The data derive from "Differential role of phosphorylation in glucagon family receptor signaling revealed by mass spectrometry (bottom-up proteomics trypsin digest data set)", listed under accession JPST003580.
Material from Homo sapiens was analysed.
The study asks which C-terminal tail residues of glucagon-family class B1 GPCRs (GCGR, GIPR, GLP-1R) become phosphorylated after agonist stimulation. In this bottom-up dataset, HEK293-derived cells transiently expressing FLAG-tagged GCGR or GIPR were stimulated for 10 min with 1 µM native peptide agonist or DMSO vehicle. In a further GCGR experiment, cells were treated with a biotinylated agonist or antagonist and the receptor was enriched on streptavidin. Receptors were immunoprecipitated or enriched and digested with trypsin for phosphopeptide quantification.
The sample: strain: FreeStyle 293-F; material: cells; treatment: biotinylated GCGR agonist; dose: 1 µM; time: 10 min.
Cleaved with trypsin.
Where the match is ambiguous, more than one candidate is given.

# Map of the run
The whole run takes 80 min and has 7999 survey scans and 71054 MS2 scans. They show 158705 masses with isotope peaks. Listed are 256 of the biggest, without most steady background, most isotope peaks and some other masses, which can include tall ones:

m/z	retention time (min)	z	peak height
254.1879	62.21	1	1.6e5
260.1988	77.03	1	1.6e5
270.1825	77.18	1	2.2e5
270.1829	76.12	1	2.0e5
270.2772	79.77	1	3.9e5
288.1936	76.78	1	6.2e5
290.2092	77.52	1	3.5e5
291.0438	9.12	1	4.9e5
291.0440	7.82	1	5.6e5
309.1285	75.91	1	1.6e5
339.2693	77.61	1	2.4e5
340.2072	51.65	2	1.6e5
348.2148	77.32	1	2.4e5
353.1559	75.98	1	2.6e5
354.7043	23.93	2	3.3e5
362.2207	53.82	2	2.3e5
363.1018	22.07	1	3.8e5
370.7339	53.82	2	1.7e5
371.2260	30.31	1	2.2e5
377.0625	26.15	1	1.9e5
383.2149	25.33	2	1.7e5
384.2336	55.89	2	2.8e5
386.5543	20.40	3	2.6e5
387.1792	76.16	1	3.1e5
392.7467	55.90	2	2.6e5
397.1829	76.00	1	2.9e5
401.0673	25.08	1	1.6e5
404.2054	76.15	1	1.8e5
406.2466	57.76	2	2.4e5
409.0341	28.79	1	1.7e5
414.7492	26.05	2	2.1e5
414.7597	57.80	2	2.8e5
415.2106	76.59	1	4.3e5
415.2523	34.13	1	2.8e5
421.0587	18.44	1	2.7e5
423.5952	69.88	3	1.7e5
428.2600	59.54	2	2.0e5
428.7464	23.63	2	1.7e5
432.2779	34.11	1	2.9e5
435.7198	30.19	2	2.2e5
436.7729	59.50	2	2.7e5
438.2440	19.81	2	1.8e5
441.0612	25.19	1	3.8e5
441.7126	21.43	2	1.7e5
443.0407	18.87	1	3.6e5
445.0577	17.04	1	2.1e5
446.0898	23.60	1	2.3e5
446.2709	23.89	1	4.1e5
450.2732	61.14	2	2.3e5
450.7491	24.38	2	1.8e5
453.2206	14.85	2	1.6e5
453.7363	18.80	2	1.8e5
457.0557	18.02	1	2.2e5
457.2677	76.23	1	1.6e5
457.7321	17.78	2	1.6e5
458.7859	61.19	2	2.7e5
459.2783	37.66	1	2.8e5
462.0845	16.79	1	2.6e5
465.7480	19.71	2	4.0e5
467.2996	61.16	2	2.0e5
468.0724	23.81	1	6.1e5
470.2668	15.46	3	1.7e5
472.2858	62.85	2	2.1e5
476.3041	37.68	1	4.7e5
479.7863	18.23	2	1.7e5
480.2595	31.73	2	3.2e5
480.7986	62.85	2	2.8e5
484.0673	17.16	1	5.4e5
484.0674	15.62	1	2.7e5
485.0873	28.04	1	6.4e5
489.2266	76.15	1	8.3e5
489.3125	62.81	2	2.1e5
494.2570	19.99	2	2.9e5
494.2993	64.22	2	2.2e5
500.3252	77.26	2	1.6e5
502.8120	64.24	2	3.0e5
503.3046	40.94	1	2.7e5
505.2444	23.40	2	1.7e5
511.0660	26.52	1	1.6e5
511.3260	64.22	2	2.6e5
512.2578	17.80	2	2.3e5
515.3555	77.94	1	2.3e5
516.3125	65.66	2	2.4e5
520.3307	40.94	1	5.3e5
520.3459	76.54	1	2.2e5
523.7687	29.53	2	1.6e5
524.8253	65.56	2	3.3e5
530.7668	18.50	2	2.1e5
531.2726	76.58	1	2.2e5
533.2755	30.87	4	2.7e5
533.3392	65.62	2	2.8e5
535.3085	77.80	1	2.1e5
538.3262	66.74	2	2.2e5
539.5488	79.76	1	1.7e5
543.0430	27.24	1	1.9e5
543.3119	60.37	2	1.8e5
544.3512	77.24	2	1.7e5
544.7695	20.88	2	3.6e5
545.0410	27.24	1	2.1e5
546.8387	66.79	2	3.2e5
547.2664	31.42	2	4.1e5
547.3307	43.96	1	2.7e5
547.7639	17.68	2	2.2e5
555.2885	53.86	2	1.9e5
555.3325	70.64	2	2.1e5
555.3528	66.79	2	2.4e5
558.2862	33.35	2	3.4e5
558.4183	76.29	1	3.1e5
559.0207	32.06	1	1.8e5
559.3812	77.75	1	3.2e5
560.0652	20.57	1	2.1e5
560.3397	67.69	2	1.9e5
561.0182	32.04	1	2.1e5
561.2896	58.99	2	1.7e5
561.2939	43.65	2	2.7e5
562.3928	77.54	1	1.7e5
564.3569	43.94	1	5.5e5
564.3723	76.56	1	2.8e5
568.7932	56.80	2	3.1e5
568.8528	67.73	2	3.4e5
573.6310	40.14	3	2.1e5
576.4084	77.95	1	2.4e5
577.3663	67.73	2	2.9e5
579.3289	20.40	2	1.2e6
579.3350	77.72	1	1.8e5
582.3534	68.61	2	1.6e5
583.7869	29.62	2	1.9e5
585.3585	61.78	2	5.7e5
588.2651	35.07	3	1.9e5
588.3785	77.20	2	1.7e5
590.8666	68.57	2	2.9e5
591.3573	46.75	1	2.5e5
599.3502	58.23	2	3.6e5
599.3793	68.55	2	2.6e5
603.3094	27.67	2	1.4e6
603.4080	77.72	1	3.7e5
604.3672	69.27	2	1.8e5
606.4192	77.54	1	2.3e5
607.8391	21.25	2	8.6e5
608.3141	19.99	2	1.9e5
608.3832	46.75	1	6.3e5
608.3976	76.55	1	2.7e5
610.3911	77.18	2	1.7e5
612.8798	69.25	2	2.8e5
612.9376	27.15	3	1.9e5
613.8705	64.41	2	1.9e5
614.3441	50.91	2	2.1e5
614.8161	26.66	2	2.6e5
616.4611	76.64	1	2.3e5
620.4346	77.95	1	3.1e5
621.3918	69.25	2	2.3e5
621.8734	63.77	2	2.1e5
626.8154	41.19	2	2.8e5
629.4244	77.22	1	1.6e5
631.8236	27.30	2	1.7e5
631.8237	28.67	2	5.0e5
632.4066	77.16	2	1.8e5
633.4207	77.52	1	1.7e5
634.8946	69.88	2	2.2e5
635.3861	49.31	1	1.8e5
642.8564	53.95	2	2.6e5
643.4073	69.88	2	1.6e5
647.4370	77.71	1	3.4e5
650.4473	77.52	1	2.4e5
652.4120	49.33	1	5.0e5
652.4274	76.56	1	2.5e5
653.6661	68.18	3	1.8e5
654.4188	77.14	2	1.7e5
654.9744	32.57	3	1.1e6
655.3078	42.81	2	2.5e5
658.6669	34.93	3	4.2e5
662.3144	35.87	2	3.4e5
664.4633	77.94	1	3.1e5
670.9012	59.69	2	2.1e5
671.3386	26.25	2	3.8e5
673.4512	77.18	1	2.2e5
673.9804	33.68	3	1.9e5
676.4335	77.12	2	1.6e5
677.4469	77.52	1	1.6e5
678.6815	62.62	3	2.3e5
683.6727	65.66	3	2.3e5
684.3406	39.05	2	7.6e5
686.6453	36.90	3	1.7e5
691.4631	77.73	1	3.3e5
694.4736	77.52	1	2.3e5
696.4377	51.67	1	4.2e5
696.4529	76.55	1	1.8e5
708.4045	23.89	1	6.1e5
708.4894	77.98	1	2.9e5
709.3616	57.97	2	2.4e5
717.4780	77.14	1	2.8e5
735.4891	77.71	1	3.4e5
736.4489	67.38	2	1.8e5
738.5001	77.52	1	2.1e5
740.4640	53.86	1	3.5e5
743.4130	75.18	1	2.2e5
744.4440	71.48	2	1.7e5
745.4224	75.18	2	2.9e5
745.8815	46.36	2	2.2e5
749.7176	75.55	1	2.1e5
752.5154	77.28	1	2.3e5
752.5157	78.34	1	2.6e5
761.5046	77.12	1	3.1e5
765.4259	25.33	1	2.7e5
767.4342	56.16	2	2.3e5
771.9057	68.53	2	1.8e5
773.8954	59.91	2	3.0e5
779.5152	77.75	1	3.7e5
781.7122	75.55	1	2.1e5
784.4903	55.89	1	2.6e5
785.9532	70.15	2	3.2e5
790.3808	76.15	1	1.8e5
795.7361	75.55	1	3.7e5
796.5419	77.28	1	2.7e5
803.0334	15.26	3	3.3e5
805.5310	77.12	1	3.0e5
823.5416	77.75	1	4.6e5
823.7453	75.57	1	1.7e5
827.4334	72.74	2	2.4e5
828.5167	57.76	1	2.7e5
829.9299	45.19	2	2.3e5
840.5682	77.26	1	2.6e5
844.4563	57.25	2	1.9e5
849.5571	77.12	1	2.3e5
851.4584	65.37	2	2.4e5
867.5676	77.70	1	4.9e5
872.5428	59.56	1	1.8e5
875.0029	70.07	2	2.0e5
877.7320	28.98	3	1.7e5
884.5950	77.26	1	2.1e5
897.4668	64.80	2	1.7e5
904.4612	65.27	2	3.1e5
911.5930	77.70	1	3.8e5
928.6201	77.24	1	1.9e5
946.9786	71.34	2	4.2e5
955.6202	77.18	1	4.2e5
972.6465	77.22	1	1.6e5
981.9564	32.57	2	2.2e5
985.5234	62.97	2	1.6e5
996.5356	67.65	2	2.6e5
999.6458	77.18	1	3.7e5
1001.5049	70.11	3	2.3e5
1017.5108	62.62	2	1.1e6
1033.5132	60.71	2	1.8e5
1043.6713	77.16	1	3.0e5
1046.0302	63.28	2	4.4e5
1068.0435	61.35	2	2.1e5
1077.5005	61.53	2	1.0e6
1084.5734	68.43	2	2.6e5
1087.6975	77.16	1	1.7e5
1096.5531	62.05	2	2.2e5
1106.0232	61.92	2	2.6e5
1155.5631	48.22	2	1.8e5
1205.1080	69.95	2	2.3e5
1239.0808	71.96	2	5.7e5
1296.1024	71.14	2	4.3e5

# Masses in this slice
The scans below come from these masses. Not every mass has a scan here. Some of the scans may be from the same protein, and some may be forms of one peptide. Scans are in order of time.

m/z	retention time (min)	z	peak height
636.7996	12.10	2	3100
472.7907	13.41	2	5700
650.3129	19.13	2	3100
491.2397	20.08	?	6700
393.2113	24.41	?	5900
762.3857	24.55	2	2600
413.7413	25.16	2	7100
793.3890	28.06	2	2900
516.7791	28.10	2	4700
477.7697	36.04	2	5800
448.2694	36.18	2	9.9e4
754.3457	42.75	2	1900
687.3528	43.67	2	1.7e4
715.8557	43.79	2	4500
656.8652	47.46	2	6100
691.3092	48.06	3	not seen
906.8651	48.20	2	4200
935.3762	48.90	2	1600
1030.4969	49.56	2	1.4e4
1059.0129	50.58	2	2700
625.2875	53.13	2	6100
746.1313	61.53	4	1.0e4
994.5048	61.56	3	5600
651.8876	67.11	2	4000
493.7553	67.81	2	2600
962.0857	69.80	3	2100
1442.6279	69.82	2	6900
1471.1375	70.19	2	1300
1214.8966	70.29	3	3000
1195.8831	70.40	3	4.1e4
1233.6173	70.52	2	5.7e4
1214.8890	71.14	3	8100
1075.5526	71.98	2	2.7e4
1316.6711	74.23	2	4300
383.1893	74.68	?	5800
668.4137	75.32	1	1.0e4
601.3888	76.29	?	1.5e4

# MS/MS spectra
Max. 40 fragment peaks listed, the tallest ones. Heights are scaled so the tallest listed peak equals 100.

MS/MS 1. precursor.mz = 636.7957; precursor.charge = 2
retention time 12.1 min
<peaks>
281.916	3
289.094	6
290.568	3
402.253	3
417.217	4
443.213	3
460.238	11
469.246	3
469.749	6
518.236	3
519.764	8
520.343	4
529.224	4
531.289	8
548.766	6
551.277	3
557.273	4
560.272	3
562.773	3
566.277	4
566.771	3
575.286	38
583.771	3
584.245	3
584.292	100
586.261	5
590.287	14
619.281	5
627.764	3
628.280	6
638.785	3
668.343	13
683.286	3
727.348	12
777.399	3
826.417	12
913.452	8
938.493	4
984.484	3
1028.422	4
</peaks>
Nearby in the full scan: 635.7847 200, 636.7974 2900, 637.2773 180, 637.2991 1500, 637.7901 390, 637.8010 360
Best hit: C[Carbamidomethyl]QASVHGASEAR (prob. 90%)
Protein: Protein O-linked-mannose beta-1,4-N-acetylglucosaminyltransferase 2 (POMGNT2, Q8NAT1)
Marked peaks:
* 289.094 = b2+
* 590.287 = y6+
* 628.280 = parent-NH3++
* 683.286 = b6+
* 727.348 = y7+
* 826.417 = y8+
* 913.452 = y9+
* 984.484 = y10+

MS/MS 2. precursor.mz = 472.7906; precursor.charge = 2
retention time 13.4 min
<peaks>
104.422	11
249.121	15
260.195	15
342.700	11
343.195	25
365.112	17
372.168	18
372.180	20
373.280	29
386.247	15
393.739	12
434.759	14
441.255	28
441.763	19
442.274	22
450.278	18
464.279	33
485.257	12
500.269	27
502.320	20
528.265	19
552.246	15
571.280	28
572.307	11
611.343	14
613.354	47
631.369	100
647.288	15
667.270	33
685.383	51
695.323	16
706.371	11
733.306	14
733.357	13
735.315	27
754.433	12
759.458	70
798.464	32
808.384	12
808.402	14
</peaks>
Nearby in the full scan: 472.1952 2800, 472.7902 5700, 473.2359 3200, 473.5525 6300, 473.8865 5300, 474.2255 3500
Best hit: [Carbamidomethyl]-KKEEIIK (prob. 65%) or [Carbamidomethyl]-KKEELLK (prob. 25%)
I/L variants: identical fragment masses.
Protein: Large ribosomal subunit protein eL19 (RPL19, P84098) (or a close relative)
Marked peaks for the leading candidate:
* 260.195 = y2+
* 343.195 = b5++
* 373.280 = y3+
* 464.279 = parent-NH3++
* 485.257 = internal-EEII
* 500.269 = internal-KEEI
* 502.320 = y4+
* 572.307 = b4+
* 613.354 = y5-H2O+
* 631.369 = y5+
* 685.383 = b5+
* 759.458 = y6+
* 798.464 = b6+

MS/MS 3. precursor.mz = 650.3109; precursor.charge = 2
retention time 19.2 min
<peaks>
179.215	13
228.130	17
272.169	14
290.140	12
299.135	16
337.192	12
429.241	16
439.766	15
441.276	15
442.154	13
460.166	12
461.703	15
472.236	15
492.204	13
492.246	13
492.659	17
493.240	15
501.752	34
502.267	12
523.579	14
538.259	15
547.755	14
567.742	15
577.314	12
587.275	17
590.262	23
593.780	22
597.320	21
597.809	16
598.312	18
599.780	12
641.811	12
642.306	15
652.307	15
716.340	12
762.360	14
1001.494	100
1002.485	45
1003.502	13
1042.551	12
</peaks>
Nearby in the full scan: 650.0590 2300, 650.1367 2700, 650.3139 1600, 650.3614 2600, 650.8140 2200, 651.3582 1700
Best hit: [Acetyl]-AGQPAATGSPSADK (prob. 60%) or another sequence or form (prob. 40%)
Protein: Protein C3orf33 (C3orf33, Q6P1S2), if the peptide is right
Marked peaks:
* 299.135 = b3+
* 492.246 = y11-H2O++
* 538.259 = b6+
* 587.275 = y6-NH3+
* 593.780 = y13++
* 762.360 = y8+
* 1001.494 = y11+

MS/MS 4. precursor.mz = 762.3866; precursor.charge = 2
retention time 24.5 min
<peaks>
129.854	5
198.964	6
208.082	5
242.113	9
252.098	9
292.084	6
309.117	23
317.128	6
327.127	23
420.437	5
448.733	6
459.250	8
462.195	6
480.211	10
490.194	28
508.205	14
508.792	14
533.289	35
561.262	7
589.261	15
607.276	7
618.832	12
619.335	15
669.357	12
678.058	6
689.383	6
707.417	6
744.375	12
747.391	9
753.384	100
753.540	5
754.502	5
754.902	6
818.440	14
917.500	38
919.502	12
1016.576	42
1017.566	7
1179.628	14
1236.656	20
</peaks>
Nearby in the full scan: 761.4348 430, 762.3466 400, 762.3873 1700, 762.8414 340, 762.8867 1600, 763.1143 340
Best hit: [Carbamidomethyl]-ETGYVVERPSTTK (prob. 75%) or E[Carbamidomethyl]TGYVVERPSTTK (prob. 15%)
These differ only in where the modification sits.
Protein: Bcl-2-associated transcription factor 1 (BCLAF1, Q9NYF8)
Marked peaks for the leading candidate:
* 327.127 = b3-H2O+
* 459.250 = y8++
* 480.211 = a4+
* 490.194 = b4-H2O+
* 508.205 = b4+
* 508.792 = y9++
* 533.289 = y5+
* 589.261 = b5-H2O+
* 607.276 = b5+
* 618.832 = y11++
* 619.335 = y11++ 13C
* 669.357 = y12++
* 689.383 = y6+
* 753.384 = parent-H2O++
* 818.440 = y7+
* 917.500 = y8+
* 1016.576 = y9+
* 1179.628 = y10+
* 1236.656 = y11+

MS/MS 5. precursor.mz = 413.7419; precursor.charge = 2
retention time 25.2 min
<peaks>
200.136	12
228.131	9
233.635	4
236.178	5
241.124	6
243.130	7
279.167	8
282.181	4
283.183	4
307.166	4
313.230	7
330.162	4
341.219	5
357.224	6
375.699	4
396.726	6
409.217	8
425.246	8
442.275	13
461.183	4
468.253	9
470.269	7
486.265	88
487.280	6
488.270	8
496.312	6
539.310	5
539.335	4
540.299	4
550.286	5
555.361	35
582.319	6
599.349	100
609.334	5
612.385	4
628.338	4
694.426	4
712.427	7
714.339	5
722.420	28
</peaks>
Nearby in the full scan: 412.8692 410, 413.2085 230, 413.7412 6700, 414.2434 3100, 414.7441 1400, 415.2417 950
Best hit: no reliable match

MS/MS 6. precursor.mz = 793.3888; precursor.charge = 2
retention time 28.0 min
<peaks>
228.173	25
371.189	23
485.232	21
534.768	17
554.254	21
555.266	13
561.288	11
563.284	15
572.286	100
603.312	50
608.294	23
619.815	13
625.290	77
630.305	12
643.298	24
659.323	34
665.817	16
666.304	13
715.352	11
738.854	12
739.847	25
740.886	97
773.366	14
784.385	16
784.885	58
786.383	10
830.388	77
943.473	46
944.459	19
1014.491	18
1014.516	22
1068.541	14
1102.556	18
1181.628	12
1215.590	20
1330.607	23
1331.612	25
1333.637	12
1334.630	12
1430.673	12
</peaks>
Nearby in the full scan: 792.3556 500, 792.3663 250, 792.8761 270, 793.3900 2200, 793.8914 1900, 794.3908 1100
Best hit: [Carbamidomethyl]-VVDNSALGNSPYHR (prob. 90%)
Protein: Large ribosomal subunit protein uL14m (MRPL14, Q6P1L8)
Marked peaks:
* 228.173 = a2+
* 371.189 = b3+
* 485.232 = b4+
* 554.254 = b5-H2O+
* 555.266 = y4-NH3+
* 572.286 = y4+
* 608.294 = y11++
* 625.290 = b6-H2O+
* 643.298 = b6+
* 659.323 = y5+
* 665.817 = y12++
* 715.352 = y13++
* 773.366 = y6+
* 784.385 = parent-H2O++
* 784.885 = parent-NH3++
* 830.388 = y7+
* 943.473 = y8+
* 1014.491 = b10+
* 1014.516 = y9+
* 1215.590 = y11+
* 1330.607 = y12+
* 1331.612 = y12+ 13C

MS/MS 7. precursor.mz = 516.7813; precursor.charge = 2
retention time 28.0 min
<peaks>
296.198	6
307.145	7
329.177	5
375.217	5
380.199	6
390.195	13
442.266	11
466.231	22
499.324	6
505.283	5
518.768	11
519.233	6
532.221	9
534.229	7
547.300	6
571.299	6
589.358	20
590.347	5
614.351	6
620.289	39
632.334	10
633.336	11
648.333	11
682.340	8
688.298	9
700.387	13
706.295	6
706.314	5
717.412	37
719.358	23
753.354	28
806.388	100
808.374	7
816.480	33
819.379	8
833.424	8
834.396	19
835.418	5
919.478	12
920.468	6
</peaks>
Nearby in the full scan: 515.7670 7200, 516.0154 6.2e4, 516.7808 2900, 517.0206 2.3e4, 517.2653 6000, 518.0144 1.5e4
Best hit: LLSVTEDQK (prob. 99%)
Protein: Focadhesin (FOCAD, Q5VW36)
Marked peaks:
* 296.198 = b3-H2O+
* 390.195 = y3+
* 519.233 = y4+
* 620.289 = y5+
* 719.358 = y6+
* 806.388 = y7+
* 919.478 = y8+

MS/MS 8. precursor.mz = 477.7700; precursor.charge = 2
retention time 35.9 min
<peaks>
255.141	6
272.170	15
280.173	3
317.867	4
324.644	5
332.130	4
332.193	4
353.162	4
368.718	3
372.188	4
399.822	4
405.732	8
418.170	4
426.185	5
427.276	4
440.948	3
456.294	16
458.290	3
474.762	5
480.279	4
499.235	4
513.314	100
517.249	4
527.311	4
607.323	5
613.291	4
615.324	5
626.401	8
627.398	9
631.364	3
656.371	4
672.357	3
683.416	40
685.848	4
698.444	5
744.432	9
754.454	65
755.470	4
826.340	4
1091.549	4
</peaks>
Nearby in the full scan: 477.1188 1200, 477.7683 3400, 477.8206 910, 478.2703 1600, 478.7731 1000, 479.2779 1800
Best hit: AEAGLGALPR (prob. 99%)
Protein: Peroxisomal membrane protein 2 (PXMP2, Q9NR77)
Marked peaks:
* 255.141 = y2-NH3+
* 272.170 = y2+
* 456.294 = y4+
* 513.314 = y5+
* 626.401 = y6+
* 683.416 = y7+
* 754.454 = y8+

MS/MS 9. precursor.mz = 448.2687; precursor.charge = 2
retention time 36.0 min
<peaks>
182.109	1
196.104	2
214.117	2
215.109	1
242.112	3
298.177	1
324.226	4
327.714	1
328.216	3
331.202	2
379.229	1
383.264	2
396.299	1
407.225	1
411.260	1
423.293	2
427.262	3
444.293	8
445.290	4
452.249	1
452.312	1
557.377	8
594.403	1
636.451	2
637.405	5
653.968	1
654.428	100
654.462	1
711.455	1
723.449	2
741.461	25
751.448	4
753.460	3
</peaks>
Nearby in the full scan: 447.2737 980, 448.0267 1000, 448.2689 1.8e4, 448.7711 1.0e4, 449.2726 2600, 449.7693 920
Best hit: [Carbamidomethyl]-PSPVGLLR (prob. 35%) or another sequence or form (prob. 65%)
Protein: Isoform 1 of Protein SSUH2 homolog (SSUH2, Q9Y2M2-1), if the peptide is right
Marked peaks:
* 214.117 = a2+
* 242.112 = b2+
* 327.714 = y6++
* 383.264 = internal-VGLL
* 557.377 = y5+
* 637.405 = y6-NH3+
* 654.428 = y6+
* 723.449 = y7-H2O+
* 741.461 = y7+

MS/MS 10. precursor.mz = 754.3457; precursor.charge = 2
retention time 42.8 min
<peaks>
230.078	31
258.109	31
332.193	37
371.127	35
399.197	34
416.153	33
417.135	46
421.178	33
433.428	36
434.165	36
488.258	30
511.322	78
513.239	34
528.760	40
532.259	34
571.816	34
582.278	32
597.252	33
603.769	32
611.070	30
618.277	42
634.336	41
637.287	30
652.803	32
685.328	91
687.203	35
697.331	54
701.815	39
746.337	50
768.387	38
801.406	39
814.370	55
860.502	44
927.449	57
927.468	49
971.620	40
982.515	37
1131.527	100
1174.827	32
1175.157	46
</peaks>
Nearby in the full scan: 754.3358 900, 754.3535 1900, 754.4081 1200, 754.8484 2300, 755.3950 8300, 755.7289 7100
Best hit: DNFGFIETANHDK (prob. 99%)
Protein: Cold shock domain-containing protein E1 (CSDE1, O75534)
Marked peaks:
* 230.078 = b2+
* 399.197 = y3+
* 416.153 = b4-H2O+
* 417.135 = b4-NH3+
* 434.165 = b4+
* 513.239 = y4+
* 528.760 = y9-H2O++
* 685.328 = y6+
* 814.370 = y7+
* 927.449 = y8+
* 1131.527 = y10+

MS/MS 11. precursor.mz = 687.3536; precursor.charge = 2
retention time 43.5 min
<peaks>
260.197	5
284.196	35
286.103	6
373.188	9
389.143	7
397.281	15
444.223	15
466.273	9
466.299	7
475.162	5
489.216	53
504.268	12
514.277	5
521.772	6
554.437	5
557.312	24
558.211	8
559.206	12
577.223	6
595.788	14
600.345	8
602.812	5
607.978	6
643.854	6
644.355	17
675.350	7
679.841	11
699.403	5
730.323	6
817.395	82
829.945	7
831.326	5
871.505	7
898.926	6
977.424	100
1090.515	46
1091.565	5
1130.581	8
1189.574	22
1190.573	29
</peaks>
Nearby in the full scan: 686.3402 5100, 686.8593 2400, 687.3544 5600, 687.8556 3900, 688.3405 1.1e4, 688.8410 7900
Best hit: AIVIC[Carbamidomethyl]PTDEDLK (prob. 99%)
Protein: Heterogeneous nuclear ribonucleoprotein U-like protein 1 (HNRNPUL1, Q9BUJ2)
Marked peaks:
* 260.197 = y2+
* 284.196 = b3+
* 373.188 = internal-VIC[Carbamidomethyl]
* 397.281 = b4+
* 489.216 = y8++
* 504.268 = y4+
* 557.312 = b5+
* 817.395 = y7+
* 977.424 = y8+
* 1090.515 = y9+
* 1189.574 = y10+
* 1190.573 = y10+ 13C

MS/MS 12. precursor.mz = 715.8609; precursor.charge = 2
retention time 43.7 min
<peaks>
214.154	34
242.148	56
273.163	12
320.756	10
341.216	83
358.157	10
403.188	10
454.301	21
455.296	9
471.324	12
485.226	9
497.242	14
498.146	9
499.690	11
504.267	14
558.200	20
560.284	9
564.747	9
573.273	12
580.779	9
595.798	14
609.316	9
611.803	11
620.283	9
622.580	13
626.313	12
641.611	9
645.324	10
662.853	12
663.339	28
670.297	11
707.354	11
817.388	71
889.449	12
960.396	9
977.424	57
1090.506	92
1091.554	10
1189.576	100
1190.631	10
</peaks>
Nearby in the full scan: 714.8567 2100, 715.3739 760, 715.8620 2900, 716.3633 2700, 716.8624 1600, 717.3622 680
Best hit: [Carbamidomethyl]-AIVIC[Carbamidomethyl]PTDEDLK (prob. 40%) or another sequence or form (prob. 60%)
Protein: Heterogeneous nuclear ribonucleoprotein U-like protein 1 (HNRNPUL1, Q9BUJ2), if the peptide is right
Marked peaks:
* 214.154 = a2+
* 242.148 = b2+
* 341.216 = b3+
* 358.157 = internal-EDL
* 454.301 = b4+
* 504.267 = y4+
* 558.200 = internal-PTDED
* 707.354 = parent-NH3++
* 817.388 = y7+
* 960.396 = y8-NH3+
* 977.424 = y8+
* 1090.506 = y9+
* 1189.576 = y10+

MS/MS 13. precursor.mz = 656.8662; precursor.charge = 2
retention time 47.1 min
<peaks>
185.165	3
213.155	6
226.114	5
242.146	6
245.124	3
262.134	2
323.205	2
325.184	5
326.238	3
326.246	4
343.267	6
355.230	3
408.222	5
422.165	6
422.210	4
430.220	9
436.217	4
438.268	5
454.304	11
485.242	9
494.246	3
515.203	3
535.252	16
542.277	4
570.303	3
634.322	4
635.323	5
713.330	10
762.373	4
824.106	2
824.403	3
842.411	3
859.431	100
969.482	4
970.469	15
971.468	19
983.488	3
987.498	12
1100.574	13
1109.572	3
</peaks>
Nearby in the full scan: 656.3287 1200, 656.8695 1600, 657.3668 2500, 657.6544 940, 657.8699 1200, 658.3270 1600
Best hit: VLLQPQVLC[Carbamidomethyl]DK (prob. 99%)
Protein: Focadhesin (FOCAD, Q5VW36)
Marked peaks:
* 185.165 = a2+
* 325.184 = internal-PQV
* 326.246 = b3+
* 422.165 = y3+
* 430.220 = y7++
* 438.268 = internal-PQVL
* 454.304 = b4+
* 485.242 = y8-H2O++
* 494.246 = y8++
* 535.252 = y4+
* 542.277 = y9-NH3++
* 634.322 = y5+
* 713.330 = internal-PQVLC[Carbamidomethyl]D
* 762.373 = y6+
* 842.411 = y7-NH3+
* 859.431 = y7+
* 969.482 = y8-H2O+
* 970.469 = y8-NH3+
* 971.468 = y8-NH3+ 13C
* 987.498 = y8+
* 1100.574 = y9+

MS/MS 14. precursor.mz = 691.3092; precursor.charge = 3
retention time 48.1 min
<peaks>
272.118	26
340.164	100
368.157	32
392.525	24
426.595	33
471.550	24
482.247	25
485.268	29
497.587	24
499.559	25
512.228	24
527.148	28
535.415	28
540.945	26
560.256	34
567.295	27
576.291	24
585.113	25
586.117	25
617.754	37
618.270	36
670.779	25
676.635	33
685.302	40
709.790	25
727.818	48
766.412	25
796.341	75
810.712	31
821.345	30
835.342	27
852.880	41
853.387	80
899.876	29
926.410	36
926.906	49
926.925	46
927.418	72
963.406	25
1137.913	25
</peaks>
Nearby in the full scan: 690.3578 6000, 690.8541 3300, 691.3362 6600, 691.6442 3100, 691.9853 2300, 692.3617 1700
Best hit: [Carbamidomethyl]-YFLHDDRDDGVDYWAK (prob. 85%) or another sequence or form (prob. 15%)
Protein: Bcl-2-associated transcription factor 1 (BCLAF1, Q9NYF8)
Marked peaks:
* 340.164 = a2+
* 368.157 = b2+
* 560.256 = b8++
* 567.295 = y4+
* 617.754 = b9++
* 685.302 = parent-H2O+++
* 727.818 = y12++
* 796.341 = y13++
* 852.880 = y14++
* 853.387 = y14++ 13C
* 926.410 = y15++
* 926.906 = y15++ 13C
* 963.406 = b15++

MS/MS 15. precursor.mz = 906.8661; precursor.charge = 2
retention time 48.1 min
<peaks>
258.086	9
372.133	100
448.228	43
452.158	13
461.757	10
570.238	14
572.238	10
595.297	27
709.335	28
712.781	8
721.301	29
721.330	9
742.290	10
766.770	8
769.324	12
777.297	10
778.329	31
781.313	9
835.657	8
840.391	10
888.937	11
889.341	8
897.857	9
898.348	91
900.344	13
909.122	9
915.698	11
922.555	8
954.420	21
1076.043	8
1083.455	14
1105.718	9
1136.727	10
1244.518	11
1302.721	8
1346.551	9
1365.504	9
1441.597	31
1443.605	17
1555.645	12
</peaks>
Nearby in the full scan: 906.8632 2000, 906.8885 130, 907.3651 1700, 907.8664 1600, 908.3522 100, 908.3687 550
Best hit: C[Carbamidomethyl]PNPTC[Carbamidomethyl]ENMNFSWR (prob. 99%)
Protein: RNA-binding protein FUS (FUS, P35637)
Marked peaks:
* 258.086 = b2+
* 372.133 = b3+
* 448.228 = y3+
* 452.158 = b4-NH3+
* 570.238 = b5+
* 595.297 = y4+
* 709.335 = y5+
* 712.781 = y11-NH3++
* 721.301 = y11++
* 769.324 = y12-H2O++
* 778.329 = y12++
* 840.391 = y6+
* 897.857 = parent-H2O++
* 898.348 = parent-NH3++
* 954.420 = y7+
* 1083.455 = y8+
* 1365.504 = b11+
* 1441.597 = y11+
* 1555.645 = y12+

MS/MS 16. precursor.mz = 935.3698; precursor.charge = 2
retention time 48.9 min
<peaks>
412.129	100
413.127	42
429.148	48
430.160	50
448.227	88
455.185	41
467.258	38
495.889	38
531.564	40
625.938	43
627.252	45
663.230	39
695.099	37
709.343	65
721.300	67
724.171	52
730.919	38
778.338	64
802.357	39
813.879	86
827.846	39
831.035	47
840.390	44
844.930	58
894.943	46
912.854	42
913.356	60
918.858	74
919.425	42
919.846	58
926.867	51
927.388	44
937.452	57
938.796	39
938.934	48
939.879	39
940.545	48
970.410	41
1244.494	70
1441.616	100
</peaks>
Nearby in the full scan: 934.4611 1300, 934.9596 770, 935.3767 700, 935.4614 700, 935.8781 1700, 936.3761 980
Best hit: [Carbamidomethyl]-C[Carbamidomethyl]PNPTC[Carbamidomethyl]ENMNFSWR (prob. 40%) or another sequence or form (prob. 60%)
Protein: RNA-binding protein FUS (FUS, P35637), if the peptide is right
Marked peaks:
* 412.129 = b3-NH3+
* 429.148 = b3+
* 448.227 = y3+
* 627.252 = b5+
* 709.343 = y5+
* 721.300 = y11++
* 778.338 = y12++
* 840.390 = y6+
* 926.867 = parent-NH3++
* 1441.616 = y11+

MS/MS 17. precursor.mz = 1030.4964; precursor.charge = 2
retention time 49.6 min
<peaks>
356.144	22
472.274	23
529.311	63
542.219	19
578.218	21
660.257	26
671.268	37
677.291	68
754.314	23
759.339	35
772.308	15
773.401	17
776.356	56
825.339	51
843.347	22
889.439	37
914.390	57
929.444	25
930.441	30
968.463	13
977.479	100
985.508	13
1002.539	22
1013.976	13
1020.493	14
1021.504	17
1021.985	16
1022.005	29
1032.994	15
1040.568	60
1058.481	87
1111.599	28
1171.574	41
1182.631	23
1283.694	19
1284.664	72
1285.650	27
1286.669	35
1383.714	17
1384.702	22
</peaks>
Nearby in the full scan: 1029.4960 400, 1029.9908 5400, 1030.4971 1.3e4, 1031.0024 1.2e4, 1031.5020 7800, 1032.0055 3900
Best hit: FDSNNVVLIEDNGNPVGTR (prob. 90%)
Protein: Large ribosomal subunit protein uL14m (MRPL14, Q6P1L8)
Marked peaks:
* 529.311 = y5+
* 578.218 = b5+
* 660.257 = b6-NH3+
* 677.291 = b6+
* 759.339 = b7-NH3+
* 776.356 = b7+
* 889.439 = b8+
* 929.444 = y9+
* 985.508 = b9-NH3+
* 1002.539 = b9+
* 1021.504 = parent-H2O++
* 1021.985 = parent-NH3++
* 1022.005 = parent-H2O++ 13C
* 1058.481 = y10+
* 1171.574 = y11+
* 1284.664 = y12+
* 1383.714 = y13+

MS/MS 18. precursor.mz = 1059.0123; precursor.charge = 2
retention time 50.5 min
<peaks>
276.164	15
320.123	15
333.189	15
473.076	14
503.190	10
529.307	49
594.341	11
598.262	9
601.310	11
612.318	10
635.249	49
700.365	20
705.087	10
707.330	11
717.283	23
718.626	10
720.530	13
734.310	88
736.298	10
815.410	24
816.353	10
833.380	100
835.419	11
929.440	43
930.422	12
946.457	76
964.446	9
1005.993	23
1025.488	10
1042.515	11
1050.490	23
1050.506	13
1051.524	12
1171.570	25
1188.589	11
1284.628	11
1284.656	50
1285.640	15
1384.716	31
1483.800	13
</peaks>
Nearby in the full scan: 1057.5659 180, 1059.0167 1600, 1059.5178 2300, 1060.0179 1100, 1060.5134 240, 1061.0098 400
Compared with scan 17, the neutral mass is about 57.03 Da heavier. Shared peaks include that scan's y5+, y9+, y11+ and y12+. Moved by the same mass: scan 17's b5+ to 635.249, b6+ to 734.310, b7+ to 833.380, b8+ to 946.457.
Best hit: [Carbamidomethyl]-FDSNNVVLIEDNGNPVGTR (prob. 70%) or another sequence or form (prob. 30%)
Protein: Large ribosomal subunit protein uL14m (MRPL14, Q6P1L8), if the peptide is right
Marked peaks:
* 276.164 = y2+
* 320.123 = b2+
* 333.189 = y3+
* 503.190 = b4-H2O+
* 529.307 = y5+
* 635.249 = b5+
* 700.365 = y7+
* 717.283 = b6-NH3+
* 734.310 = b6+
* 816.353 = b7-NH3+
* 833.380 = b7+
* 929.440 = y9+
* 946.457 = b8+
* 1042.515 = b9-NH3+
* 1050.506 = parent-NH3++
* 1171.570 = y11+
* 1188.589 = b10+
* 1284.656 = y12+

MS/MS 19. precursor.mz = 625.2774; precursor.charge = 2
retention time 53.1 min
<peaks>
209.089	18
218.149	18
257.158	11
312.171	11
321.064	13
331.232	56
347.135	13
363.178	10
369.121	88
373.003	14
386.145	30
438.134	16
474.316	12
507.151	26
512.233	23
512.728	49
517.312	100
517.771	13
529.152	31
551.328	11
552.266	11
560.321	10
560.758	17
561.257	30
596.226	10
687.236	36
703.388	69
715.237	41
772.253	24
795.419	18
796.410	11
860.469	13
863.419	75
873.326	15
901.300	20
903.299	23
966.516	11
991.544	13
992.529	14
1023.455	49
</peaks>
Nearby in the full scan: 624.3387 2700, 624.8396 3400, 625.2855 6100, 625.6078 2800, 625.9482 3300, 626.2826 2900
Best hit: EPC[Carbamidomethyl]C[Carbamidomethyl]WWLAK (prob. 99%)
Protein: Fragile X messenger ribonucleoprotein 1 (FMR1, Q06787)
Marked peaks:
* 209.089 = b2-H2O+
* 218.149 = y2+
* 331.232 = y3+
* 369.121 = b3-H2O+
* 507.151 = internal-C[Carbamidomethyl]C[Carbamidomethyl]W
* 512.233 = y7++
* 517.312 = y4+
* 529.152 = b4-H2O+
* 560.758 = y8++
* 703.388 = y5+
* 715.237 = b5-H2O+
* 863.419 = y6+
* 901.300 = b6-H2O+
* 1023.455 = y7+

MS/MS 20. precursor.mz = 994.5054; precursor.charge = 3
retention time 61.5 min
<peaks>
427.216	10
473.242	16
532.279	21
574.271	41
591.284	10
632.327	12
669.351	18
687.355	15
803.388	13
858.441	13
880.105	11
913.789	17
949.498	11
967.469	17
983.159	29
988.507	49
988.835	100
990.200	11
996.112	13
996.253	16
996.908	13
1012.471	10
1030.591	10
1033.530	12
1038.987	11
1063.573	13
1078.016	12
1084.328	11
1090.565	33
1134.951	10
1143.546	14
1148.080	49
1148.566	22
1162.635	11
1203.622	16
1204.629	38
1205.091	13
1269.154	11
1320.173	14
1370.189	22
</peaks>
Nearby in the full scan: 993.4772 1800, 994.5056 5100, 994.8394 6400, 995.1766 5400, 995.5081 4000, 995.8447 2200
Best hit: ELTTEIDNNIEQISSYKSEITELRR (prob. 90%)
Protein: Keratin, type I cytoskeletal 10 (KRT10, P13645) (or a close relative), a common contaminant
Marked peaks:
* 427.216 = b4-H2O+
* 574.271 = b5+
* 669.351 = b6-H2O+
* 687.355 = b6+
* 988.507 = parent-H2O+++
* 988.835 = parent-NH3+++
* 1012.471 = b9-H2O+
* 1033.530 = y17++
* 1090.565 = y18++
* 1143.546 = b10+
* 1148.080 = y19++
* 1204.629 = y20++
* 1205.091 = b21++
* 1269.154 = y21++
* 1370.189 = y23++

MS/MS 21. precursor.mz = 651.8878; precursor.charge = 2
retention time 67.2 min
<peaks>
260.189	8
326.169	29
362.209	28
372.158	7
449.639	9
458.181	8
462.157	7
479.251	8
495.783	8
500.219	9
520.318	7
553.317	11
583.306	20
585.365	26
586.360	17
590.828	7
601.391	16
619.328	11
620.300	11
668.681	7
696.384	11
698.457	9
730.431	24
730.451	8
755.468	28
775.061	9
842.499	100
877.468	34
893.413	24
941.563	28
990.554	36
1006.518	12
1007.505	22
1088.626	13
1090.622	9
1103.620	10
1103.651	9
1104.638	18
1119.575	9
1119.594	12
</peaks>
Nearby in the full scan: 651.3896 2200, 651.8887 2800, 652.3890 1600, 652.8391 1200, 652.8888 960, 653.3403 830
Best hit: TLFVSGLPLDIK (prob. 99%)
Protein: RNA-binding protein with multiple splicing (RBPMS, Q93062)
Marked peaks:
* 362.209 = b3+
* 585.365 = y5+
* 698.457 = y6+
* 755.468 = y7+
* 842.499 = y8+
* 941.563 = y9+
* 1088.626 = y10+

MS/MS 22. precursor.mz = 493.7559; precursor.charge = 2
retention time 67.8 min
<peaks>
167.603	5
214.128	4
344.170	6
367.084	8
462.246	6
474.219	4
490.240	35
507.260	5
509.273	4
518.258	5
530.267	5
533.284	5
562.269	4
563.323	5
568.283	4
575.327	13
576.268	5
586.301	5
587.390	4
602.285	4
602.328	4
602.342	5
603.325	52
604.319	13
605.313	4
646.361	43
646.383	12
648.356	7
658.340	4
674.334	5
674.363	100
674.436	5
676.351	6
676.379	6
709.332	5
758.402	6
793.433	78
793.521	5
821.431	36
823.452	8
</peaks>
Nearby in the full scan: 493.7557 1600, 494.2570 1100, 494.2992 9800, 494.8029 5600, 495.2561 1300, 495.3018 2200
Best hit: GRFELAFF (prob. 98%)
Protein: Mitochondrial import inner membrane translocase subunit Tim23B (TIMM23B, Q5SRD1) (or a close relative)
Marked peaks:
* 214.128 = b2+
* 344.170 = b3-NH3+
* 462.246 = a4+
* 490.240 = b4+
* 575.327 = a5+
* 586.301 = b5-NH3+
* 603.325 = b5+
* 674.363 = b6+
* 793.433 = a7+
* 821.431 = b7+

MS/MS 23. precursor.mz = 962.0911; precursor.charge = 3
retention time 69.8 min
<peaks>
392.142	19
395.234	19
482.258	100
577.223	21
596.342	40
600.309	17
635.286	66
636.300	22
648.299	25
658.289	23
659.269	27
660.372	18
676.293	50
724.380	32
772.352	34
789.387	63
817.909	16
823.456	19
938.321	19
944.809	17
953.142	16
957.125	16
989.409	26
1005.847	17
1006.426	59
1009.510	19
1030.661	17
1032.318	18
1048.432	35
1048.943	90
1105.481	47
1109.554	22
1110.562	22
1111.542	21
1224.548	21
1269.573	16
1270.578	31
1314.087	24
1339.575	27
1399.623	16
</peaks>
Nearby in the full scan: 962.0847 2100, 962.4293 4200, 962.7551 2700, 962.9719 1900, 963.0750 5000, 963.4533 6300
Best hit: FAENDVIGC[Carbamidomethyl]FADFEC[Carbamidomethyl]GNDVELSFTK (prob. 99%)
Protein: Heterogeneous nuclear ribonucleoprotein U-like protein 1 (HNRNPUL1, Q9BUJ2)
Marked peaks:
* 392.142 = internal-DFE
* 395.234 = y3+
* 482.258 = y4+
* 577.223 = b5+
* 635.286 = y11++
* 648.299 = a6+
* 658.289 = b6-H2O+
* 659.269 = b6-NH3+
* 676.293 = b6+
* 724.380 = y6+
* 772.352 = b7-NH3+
* 789.387 = b7+
* 823.456 = y7+
* 989.409 = b9-NH3+
* 1006.426 = b9+
* 1048.432 = y18++
* 1109.554 = y10+
* 1110.562 = y10+ 13C
* 1224.548 = b11+
* 1269.573 = y11+
* 1339.575 = b12+

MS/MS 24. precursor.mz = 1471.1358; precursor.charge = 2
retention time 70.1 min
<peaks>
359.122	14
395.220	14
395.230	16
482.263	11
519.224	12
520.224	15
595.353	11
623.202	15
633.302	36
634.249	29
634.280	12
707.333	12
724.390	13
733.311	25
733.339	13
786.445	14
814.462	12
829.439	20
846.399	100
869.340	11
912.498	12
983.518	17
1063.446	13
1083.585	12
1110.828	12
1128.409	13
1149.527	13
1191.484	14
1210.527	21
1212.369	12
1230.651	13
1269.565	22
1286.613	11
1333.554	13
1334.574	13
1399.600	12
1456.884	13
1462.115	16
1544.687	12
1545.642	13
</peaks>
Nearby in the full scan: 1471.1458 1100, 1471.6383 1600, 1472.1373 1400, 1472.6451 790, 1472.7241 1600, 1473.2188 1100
Relative to scan 23, this peptide measures about 57.01 Da heavier. Shared peaks include that scan's y3+, y4+, y6+ and y11+. Shifted by that mass: that scan's b6+ to 733.311, b7+ to 846.399, b9+ to 1063.446.
Best hit: [Carbamidomethyl]-FAENDVIGC[Carbamidomethyl]FADFEC[Carbamidomethyl]GNDVELSFTK (prob. 75%) or another sequence or form (prob. 25%)
Protein: Heterogeneous nuclear ribonucleoprotein U-like protein 1 (HNRNPUL1, Q9BUJ2), if the peptide is right
Marked peaks:
* 359.122 = internal-END
* 395.230 = y3+
* 482.263 = y4+
* 519.224 = b4+
* 595.353 = y5+
* 634.249 = b5+
* 724.390 = y6+
* 733.311 = b6+
* 846.399 = b7+
* 1063.446 = b9+
* 1210.527 = b10+
* 1269.565 = y11+
* 1333.554 = y23++
* 1462.115 = parent-H2O++

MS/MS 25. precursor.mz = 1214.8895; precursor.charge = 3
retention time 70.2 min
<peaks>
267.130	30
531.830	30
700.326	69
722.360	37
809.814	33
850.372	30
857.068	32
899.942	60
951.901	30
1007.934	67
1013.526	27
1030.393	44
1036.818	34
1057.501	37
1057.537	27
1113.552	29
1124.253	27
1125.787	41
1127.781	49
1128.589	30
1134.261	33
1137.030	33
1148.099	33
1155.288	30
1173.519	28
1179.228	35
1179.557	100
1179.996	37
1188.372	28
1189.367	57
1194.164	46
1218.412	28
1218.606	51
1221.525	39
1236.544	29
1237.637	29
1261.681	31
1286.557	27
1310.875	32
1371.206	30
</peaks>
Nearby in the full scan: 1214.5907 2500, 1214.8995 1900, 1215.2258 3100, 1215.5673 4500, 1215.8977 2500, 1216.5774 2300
Best hit: unidentified

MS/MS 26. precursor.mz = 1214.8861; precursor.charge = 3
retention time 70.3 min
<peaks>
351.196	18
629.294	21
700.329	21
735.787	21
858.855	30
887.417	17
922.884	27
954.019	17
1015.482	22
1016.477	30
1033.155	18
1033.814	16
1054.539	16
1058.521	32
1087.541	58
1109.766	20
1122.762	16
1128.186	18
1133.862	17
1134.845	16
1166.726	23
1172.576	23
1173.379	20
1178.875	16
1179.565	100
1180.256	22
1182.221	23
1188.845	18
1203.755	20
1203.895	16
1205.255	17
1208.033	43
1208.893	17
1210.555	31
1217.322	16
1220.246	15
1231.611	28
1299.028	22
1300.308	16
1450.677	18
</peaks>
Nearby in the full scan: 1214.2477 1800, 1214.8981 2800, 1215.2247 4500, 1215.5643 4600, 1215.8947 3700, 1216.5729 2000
Best hit: no confident match

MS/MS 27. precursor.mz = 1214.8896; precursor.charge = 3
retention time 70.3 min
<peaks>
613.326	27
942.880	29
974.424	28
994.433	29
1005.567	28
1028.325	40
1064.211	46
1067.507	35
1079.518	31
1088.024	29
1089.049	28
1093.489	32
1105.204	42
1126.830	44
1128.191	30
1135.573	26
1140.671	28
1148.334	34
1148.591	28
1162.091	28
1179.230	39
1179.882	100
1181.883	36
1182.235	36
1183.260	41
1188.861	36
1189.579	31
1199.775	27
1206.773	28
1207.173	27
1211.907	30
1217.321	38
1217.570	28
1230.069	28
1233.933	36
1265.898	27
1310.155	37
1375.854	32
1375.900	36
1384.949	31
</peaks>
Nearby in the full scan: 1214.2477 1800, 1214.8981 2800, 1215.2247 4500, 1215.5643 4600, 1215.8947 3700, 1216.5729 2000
Best hit: unknown

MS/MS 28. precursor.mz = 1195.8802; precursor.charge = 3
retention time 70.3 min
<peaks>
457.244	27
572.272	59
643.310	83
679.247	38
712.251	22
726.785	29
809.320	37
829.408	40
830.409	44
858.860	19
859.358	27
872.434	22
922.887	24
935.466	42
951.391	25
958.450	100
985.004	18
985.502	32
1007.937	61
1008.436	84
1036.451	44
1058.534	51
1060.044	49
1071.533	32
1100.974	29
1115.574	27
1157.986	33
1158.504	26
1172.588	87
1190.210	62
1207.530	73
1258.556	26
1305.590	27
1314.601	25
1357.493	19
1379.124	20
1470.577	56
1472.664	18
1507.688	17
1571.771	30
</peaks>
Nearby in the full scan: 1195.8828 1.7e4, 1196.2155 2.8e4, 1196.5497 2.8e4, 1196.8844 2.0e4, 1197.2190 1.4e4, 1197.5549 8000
Best hit: HDSEQDNSDNNTIFVQGLGENVTIESVADYFK (prob. 99%)
Protein: RNA-binding protein FUS (FUS, P35637)
Marked peaks:
* 457.244 = y3+
* 572.272 = y4+
* 643.310 = y5+
* 679.247 = b12++
* 712.251 = b6+
* 726.785 = b13-H2O++
* 809.320 = b14++
* 829.408 = y7+
* 858.860 = b15++
* 859.358 = b15++ 13C
* 922.887 = b16++
* 935.466 = y17++
* 951.391 = b17++
* 958.450 = y8+
* 985.004 = y18++
* 985.502 = y18++ 13C
* 1007.937 = b18++
* 1008.436 = b18++ 13C
* 1036.451 = b19++
* 1058.534 = y19++
* 1071.533 = y9+
* 1100.974 = b20++
* 1157.986 = b21++
* 1172.588 = y10+
* 1190.210 = parent-NH3+++
* 1207.530 = b22++
* 1305.590 = b24-H2O++
* 1314.601 = b24++
* 1357.493 = b12+
* 1379.124 = b25++
* 1470.577 = b13+
* 1507.688 = b28++
* 1571.771 = y14+

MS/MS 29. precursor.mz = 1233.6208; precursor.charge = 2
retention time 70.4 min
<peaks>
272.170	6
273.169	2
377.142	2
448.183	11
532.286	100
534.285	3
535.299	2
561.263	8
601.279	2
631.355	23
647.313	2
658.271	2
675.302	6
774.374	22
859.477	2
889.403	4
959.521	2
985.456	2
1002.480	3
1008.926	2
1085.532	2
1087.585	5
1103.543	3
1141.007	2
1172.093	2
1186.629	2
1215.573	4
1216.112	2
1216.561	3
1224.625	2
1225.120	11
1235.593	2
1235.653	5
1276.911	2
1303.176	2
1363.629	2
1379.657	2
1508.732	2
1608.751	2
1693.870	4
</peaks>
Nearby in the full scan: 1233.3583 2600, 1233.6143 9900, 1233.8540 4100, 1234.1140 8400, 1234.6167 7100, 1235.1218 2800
Best hit: [Carbamidomethyl]-FDGALNVDLTEFQTNLVPYPR (prob. 70%) or another sequence or form (prob. 30%)
Protein: Tubulin alpha-1A chain (TUBA1A, Q71U36) (or a close relative), if the peptide is right
Marked peaks:
* 272.170 = y2+
* 377.142 = b3+
* 448.183 = b4+
* 532.286 = y4+
* 561.263 = b5+
* 631.355 = y5+
* 647.313 = a6+
* 658.271 = b6-NH3+
* 675.302 = b6+
* 774.374 = b7+
* 889.403 = b8+
* 959.521 = y8+
* 985.456 = b9-NH3+
* 1002.480 = b9+
* 1085.532 = b10-H2O+
* 1087.585 = y9+
* 1103.543 = b10+
* 1224.625 = parent-H2O++
* 1225.120 = parent-NH3++
* 1379.657 = b12+
* 1608.751 = b14+

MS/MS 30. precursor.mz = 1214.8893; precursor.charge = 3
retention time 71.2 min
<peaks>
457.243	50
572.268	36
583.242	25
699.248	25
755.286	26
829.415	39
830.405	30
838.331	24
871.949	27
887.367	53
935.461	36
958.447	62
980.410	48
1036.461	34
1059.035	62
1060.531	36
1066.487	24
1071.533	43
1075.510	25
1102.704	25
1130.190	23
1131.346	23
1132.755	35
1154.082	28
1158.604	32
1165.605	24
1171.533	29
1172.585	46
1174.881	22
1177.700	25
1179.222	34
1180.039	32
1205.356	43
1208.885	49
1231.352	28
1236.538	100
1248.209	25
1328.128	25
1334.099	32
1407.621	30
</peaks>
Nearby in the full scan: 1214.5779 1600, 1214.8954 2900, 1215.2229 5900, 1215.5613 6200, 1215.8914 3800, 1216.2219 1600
Best hit: no peptide assigned

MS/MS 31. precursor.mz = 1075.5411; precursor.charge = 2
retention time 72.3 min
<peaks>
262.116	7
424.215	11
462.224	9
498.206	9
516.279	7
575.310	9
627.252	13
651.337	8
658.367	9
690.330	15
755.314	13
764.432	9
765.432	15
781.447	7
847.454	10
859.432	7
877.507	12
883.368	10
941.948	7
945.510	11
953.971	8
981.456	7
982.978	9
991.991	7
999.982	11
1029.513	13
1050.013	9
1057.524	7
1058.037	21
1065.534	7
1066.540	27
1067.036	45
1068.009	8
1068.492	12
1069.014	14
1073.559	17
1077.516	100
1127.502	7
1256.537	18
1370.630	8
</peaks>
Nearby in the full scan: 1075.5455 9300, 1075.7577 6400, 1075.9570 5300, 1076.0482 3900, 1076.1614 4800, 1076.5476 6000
Best hit: QQLALNLLEMIQQEC[Carbamidomethyl]YR (prob. 90%)
Protein: Focadhesin (FOCAD, Q5VW36)
Marked peaks:
* 424.215 = b4-NH3+
* 498.206 = y3+
* 627.252 = y4+
* 651.337 = b6-NH3+
* 755.314 = y5+
* 764.432 = b7-NH3+
* 781.447 = b7+
* 877.507 = b8-NH3+
* 883.368 = y6+
* 1066.540 = parent-H2O++
* 1067.036 = parent-NH3++
* 1127.502 = y8+
* 1256.537 = y9+

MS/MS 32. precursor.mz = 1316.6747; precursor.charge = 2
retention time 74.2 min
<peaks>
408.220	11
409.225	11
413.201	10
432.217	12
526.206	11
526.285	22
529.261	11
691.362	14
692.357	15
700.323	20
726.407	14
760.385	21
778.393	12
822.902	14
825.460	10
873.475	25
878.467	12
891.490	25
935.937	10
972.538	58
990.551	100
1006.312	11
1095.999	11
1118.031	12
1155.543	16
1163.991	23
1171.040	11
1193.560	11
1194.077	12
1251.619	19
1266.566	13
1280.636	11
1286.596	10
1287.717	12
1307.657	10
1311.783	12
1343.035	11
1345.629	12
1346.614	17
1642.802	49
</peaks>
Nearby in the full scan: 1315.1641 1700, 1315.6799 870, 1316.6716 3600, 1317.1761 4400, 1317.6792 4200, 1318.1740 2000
Best hit: TLSELFSLVPSLTVNTTEYENFK (prob. 90%)
Protein: Focadhesin (FOCAD, Q5VW36)
Marked peaks:
* 408.220 = y3+
* 413.201 = b4-H2O+
* 526.285 = b5-H2O+
* 691.362 = b6+
* 700.323 = y5+
* 760.385 = b7-H2O+
* 778.393 = b7+
* 873.475 = b8-H2O+
* 891.490 = b8+
* 972.538 = b9-H2O+
* 990.551 = b9+
* 1287.717 = b12+
* 1307.657 = parent-H2O++
* 1345.629 = y11+
* 1642.802 = y14+

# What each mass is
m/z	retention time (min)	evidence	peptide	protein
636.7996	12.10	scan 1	C[Carbamidomethyl]QASVHGASEAR	POMGNT2
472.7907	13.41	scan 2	[Carbamidomethyl]-KKEEIIK (I or L uncertain)	RPL19 (or a close relative)
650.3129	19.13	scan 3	[Acetyl]-AGQPAATGSPSADK (uncertain)	C3orf33, if the peptide is right
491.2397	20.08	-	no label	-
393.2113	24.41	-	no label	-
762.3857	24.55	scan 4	[Carbamidomethyl]-ETGYVVERPSTTK (site uncertain)	BCLAF1
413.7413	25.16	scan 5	no label	-
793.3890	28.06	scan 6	[Carbamidomethyl]-VVDNSALGNSPYHR	MRPL14
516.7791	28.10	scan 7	LLSVTEDQK	FOCAD
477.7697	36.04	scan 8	AEAGLGALPR	PXMP2
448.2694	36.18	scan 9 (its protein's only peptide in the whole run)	[Carbamidomethyl]-PSPVGLLR (only a guess)	SSUH2, if the peptide is right (rests on one peptide)
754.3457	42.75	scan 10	DNFGFIETANHDK	CSDE1
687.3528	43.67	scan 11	AIVIC[Carbamidomethyl]PTDEDLK	HNRNPUL1
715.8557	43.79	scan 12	[Carbamidomethyl]-AIVIC[Carbamidomethyl]PTDEDLK (only a guess)	HNRNPUL1, if the peptide is right
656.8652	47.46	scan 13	VLLQPQVLC[Carbamidomethyl]DK	FOCAD
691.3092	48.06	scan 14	[Carbamidomethyl]-YFLHDDRDDGVDYWAK	BCLAF1
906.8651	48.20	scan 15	C[Carbamidomethyl]PNPTC[Carbamidomethyl]ENMNFSWR	FUS
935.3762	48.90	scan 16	[Carbamidomethyl]-C[Carbamidomethyl]PNPTC[Carbamidomethyl]ENMNFSWR (only a guess)	FUS, if the peptide is right
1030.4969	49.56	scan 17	FDSNNVVLIEDNGNPVGTR	MRPL14
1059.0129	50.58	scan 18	[Carbamidomethyl]-FDSNNVVLIEDNGNPVGTR (uncertain)	MRPL14, if the peptide is right
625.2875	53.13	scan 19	EPC[Carbamidomethyl]C[Carbamidomethyl]WWLAK	FMR1
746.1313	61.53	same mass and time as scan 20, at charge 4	ELTTEIDNNIEQISSYKSEITELRR	KRT10 (or a close relative), a contaminant
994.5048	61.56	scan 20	ELTTEIDNNIEQISSYKSEITELRR	KRT10 (or a close relative), a contaminant
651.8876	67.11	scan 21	TLFVSGLPLDIK	RBPMS
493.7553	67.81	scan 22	GRFELAFF	TIMM23B (or a close relative)
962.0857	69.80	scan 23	FAENDVIGC[Carbamidomethyl]FADFEC[Carbamidomethyl]GNDVELSFTK	HNRNPUL1
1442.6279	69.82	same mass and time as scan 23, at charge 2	FAENDVIGC[Carbamidomethyl]FADFEC[Carbamidomethyl]GNDVELSFTK	HNRNPUL1
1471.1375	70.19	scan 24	[Carbamidomethyl]-FAENDVIGC[Carbamidomethyl]FADFEC[Carbamidomethyl]GNDVELSFTK (uncertain)	HNRNPUL1, if the peptide is right
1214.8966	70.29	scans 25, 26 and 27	no label	-
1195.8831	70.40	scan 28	HDSEQDNSDNNTIFVQGLGENVTIESVADYFK	FUS
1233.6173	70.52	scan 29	[Carbamidomethyl]-FDGALNVDLTEFQTNLVPYPR (uncertain)	TUBA1A (or a close relative), if the peptide is right
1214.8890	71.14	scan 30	no label	-
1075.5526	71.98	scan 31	QQLALNLLEMIQQEC[Carbamidomethyl]YR	FOCAD
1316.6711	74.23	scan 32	TLSELFSLVPSLTVNTTEYENFK	FOCAD
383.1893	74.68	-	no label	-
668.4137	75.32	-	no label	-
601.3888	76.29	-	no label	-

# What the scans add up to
- Scans 4 and 14: 2 peptides of Bcl-2-associated transcription factor 1 (BCLAF1, Q9NYF8). These scans cover residues 463-475 and 846-861 of its 920 residues.
- Scans 6 and 17: 2 peptides of Large ribosomal subunit protein uL14m (MRPL14, Q6P1L8). These scans cover residues 40-53 and 100-118 of its 145 residues. Scan 18 may belong here too.
- Scans 7, 13, 31 and 32: 4 peptides of Focadhesin (FOCAD, Q5VW36). These scans cover residues 201-211, 335-343, 378-394 and 666-688 of its 1801 residues.
- Scans 11 and 23: 2 peptides of Heterogeneous nuclear ribonucleoprotein U-like protein 1 (HNRNPUL1, Q9BUJ2). These scans cover residues 323-347 and 528-539 of its 856 residues. Scans 12 and 24 may belong here too.
- Scans 15 and 28: 2 peptides of RNA-binding protein FUS (FUS, P35637). These scans cover residues 275-306 and 428-441 of its 526 residues. Scan 16 may belong here too.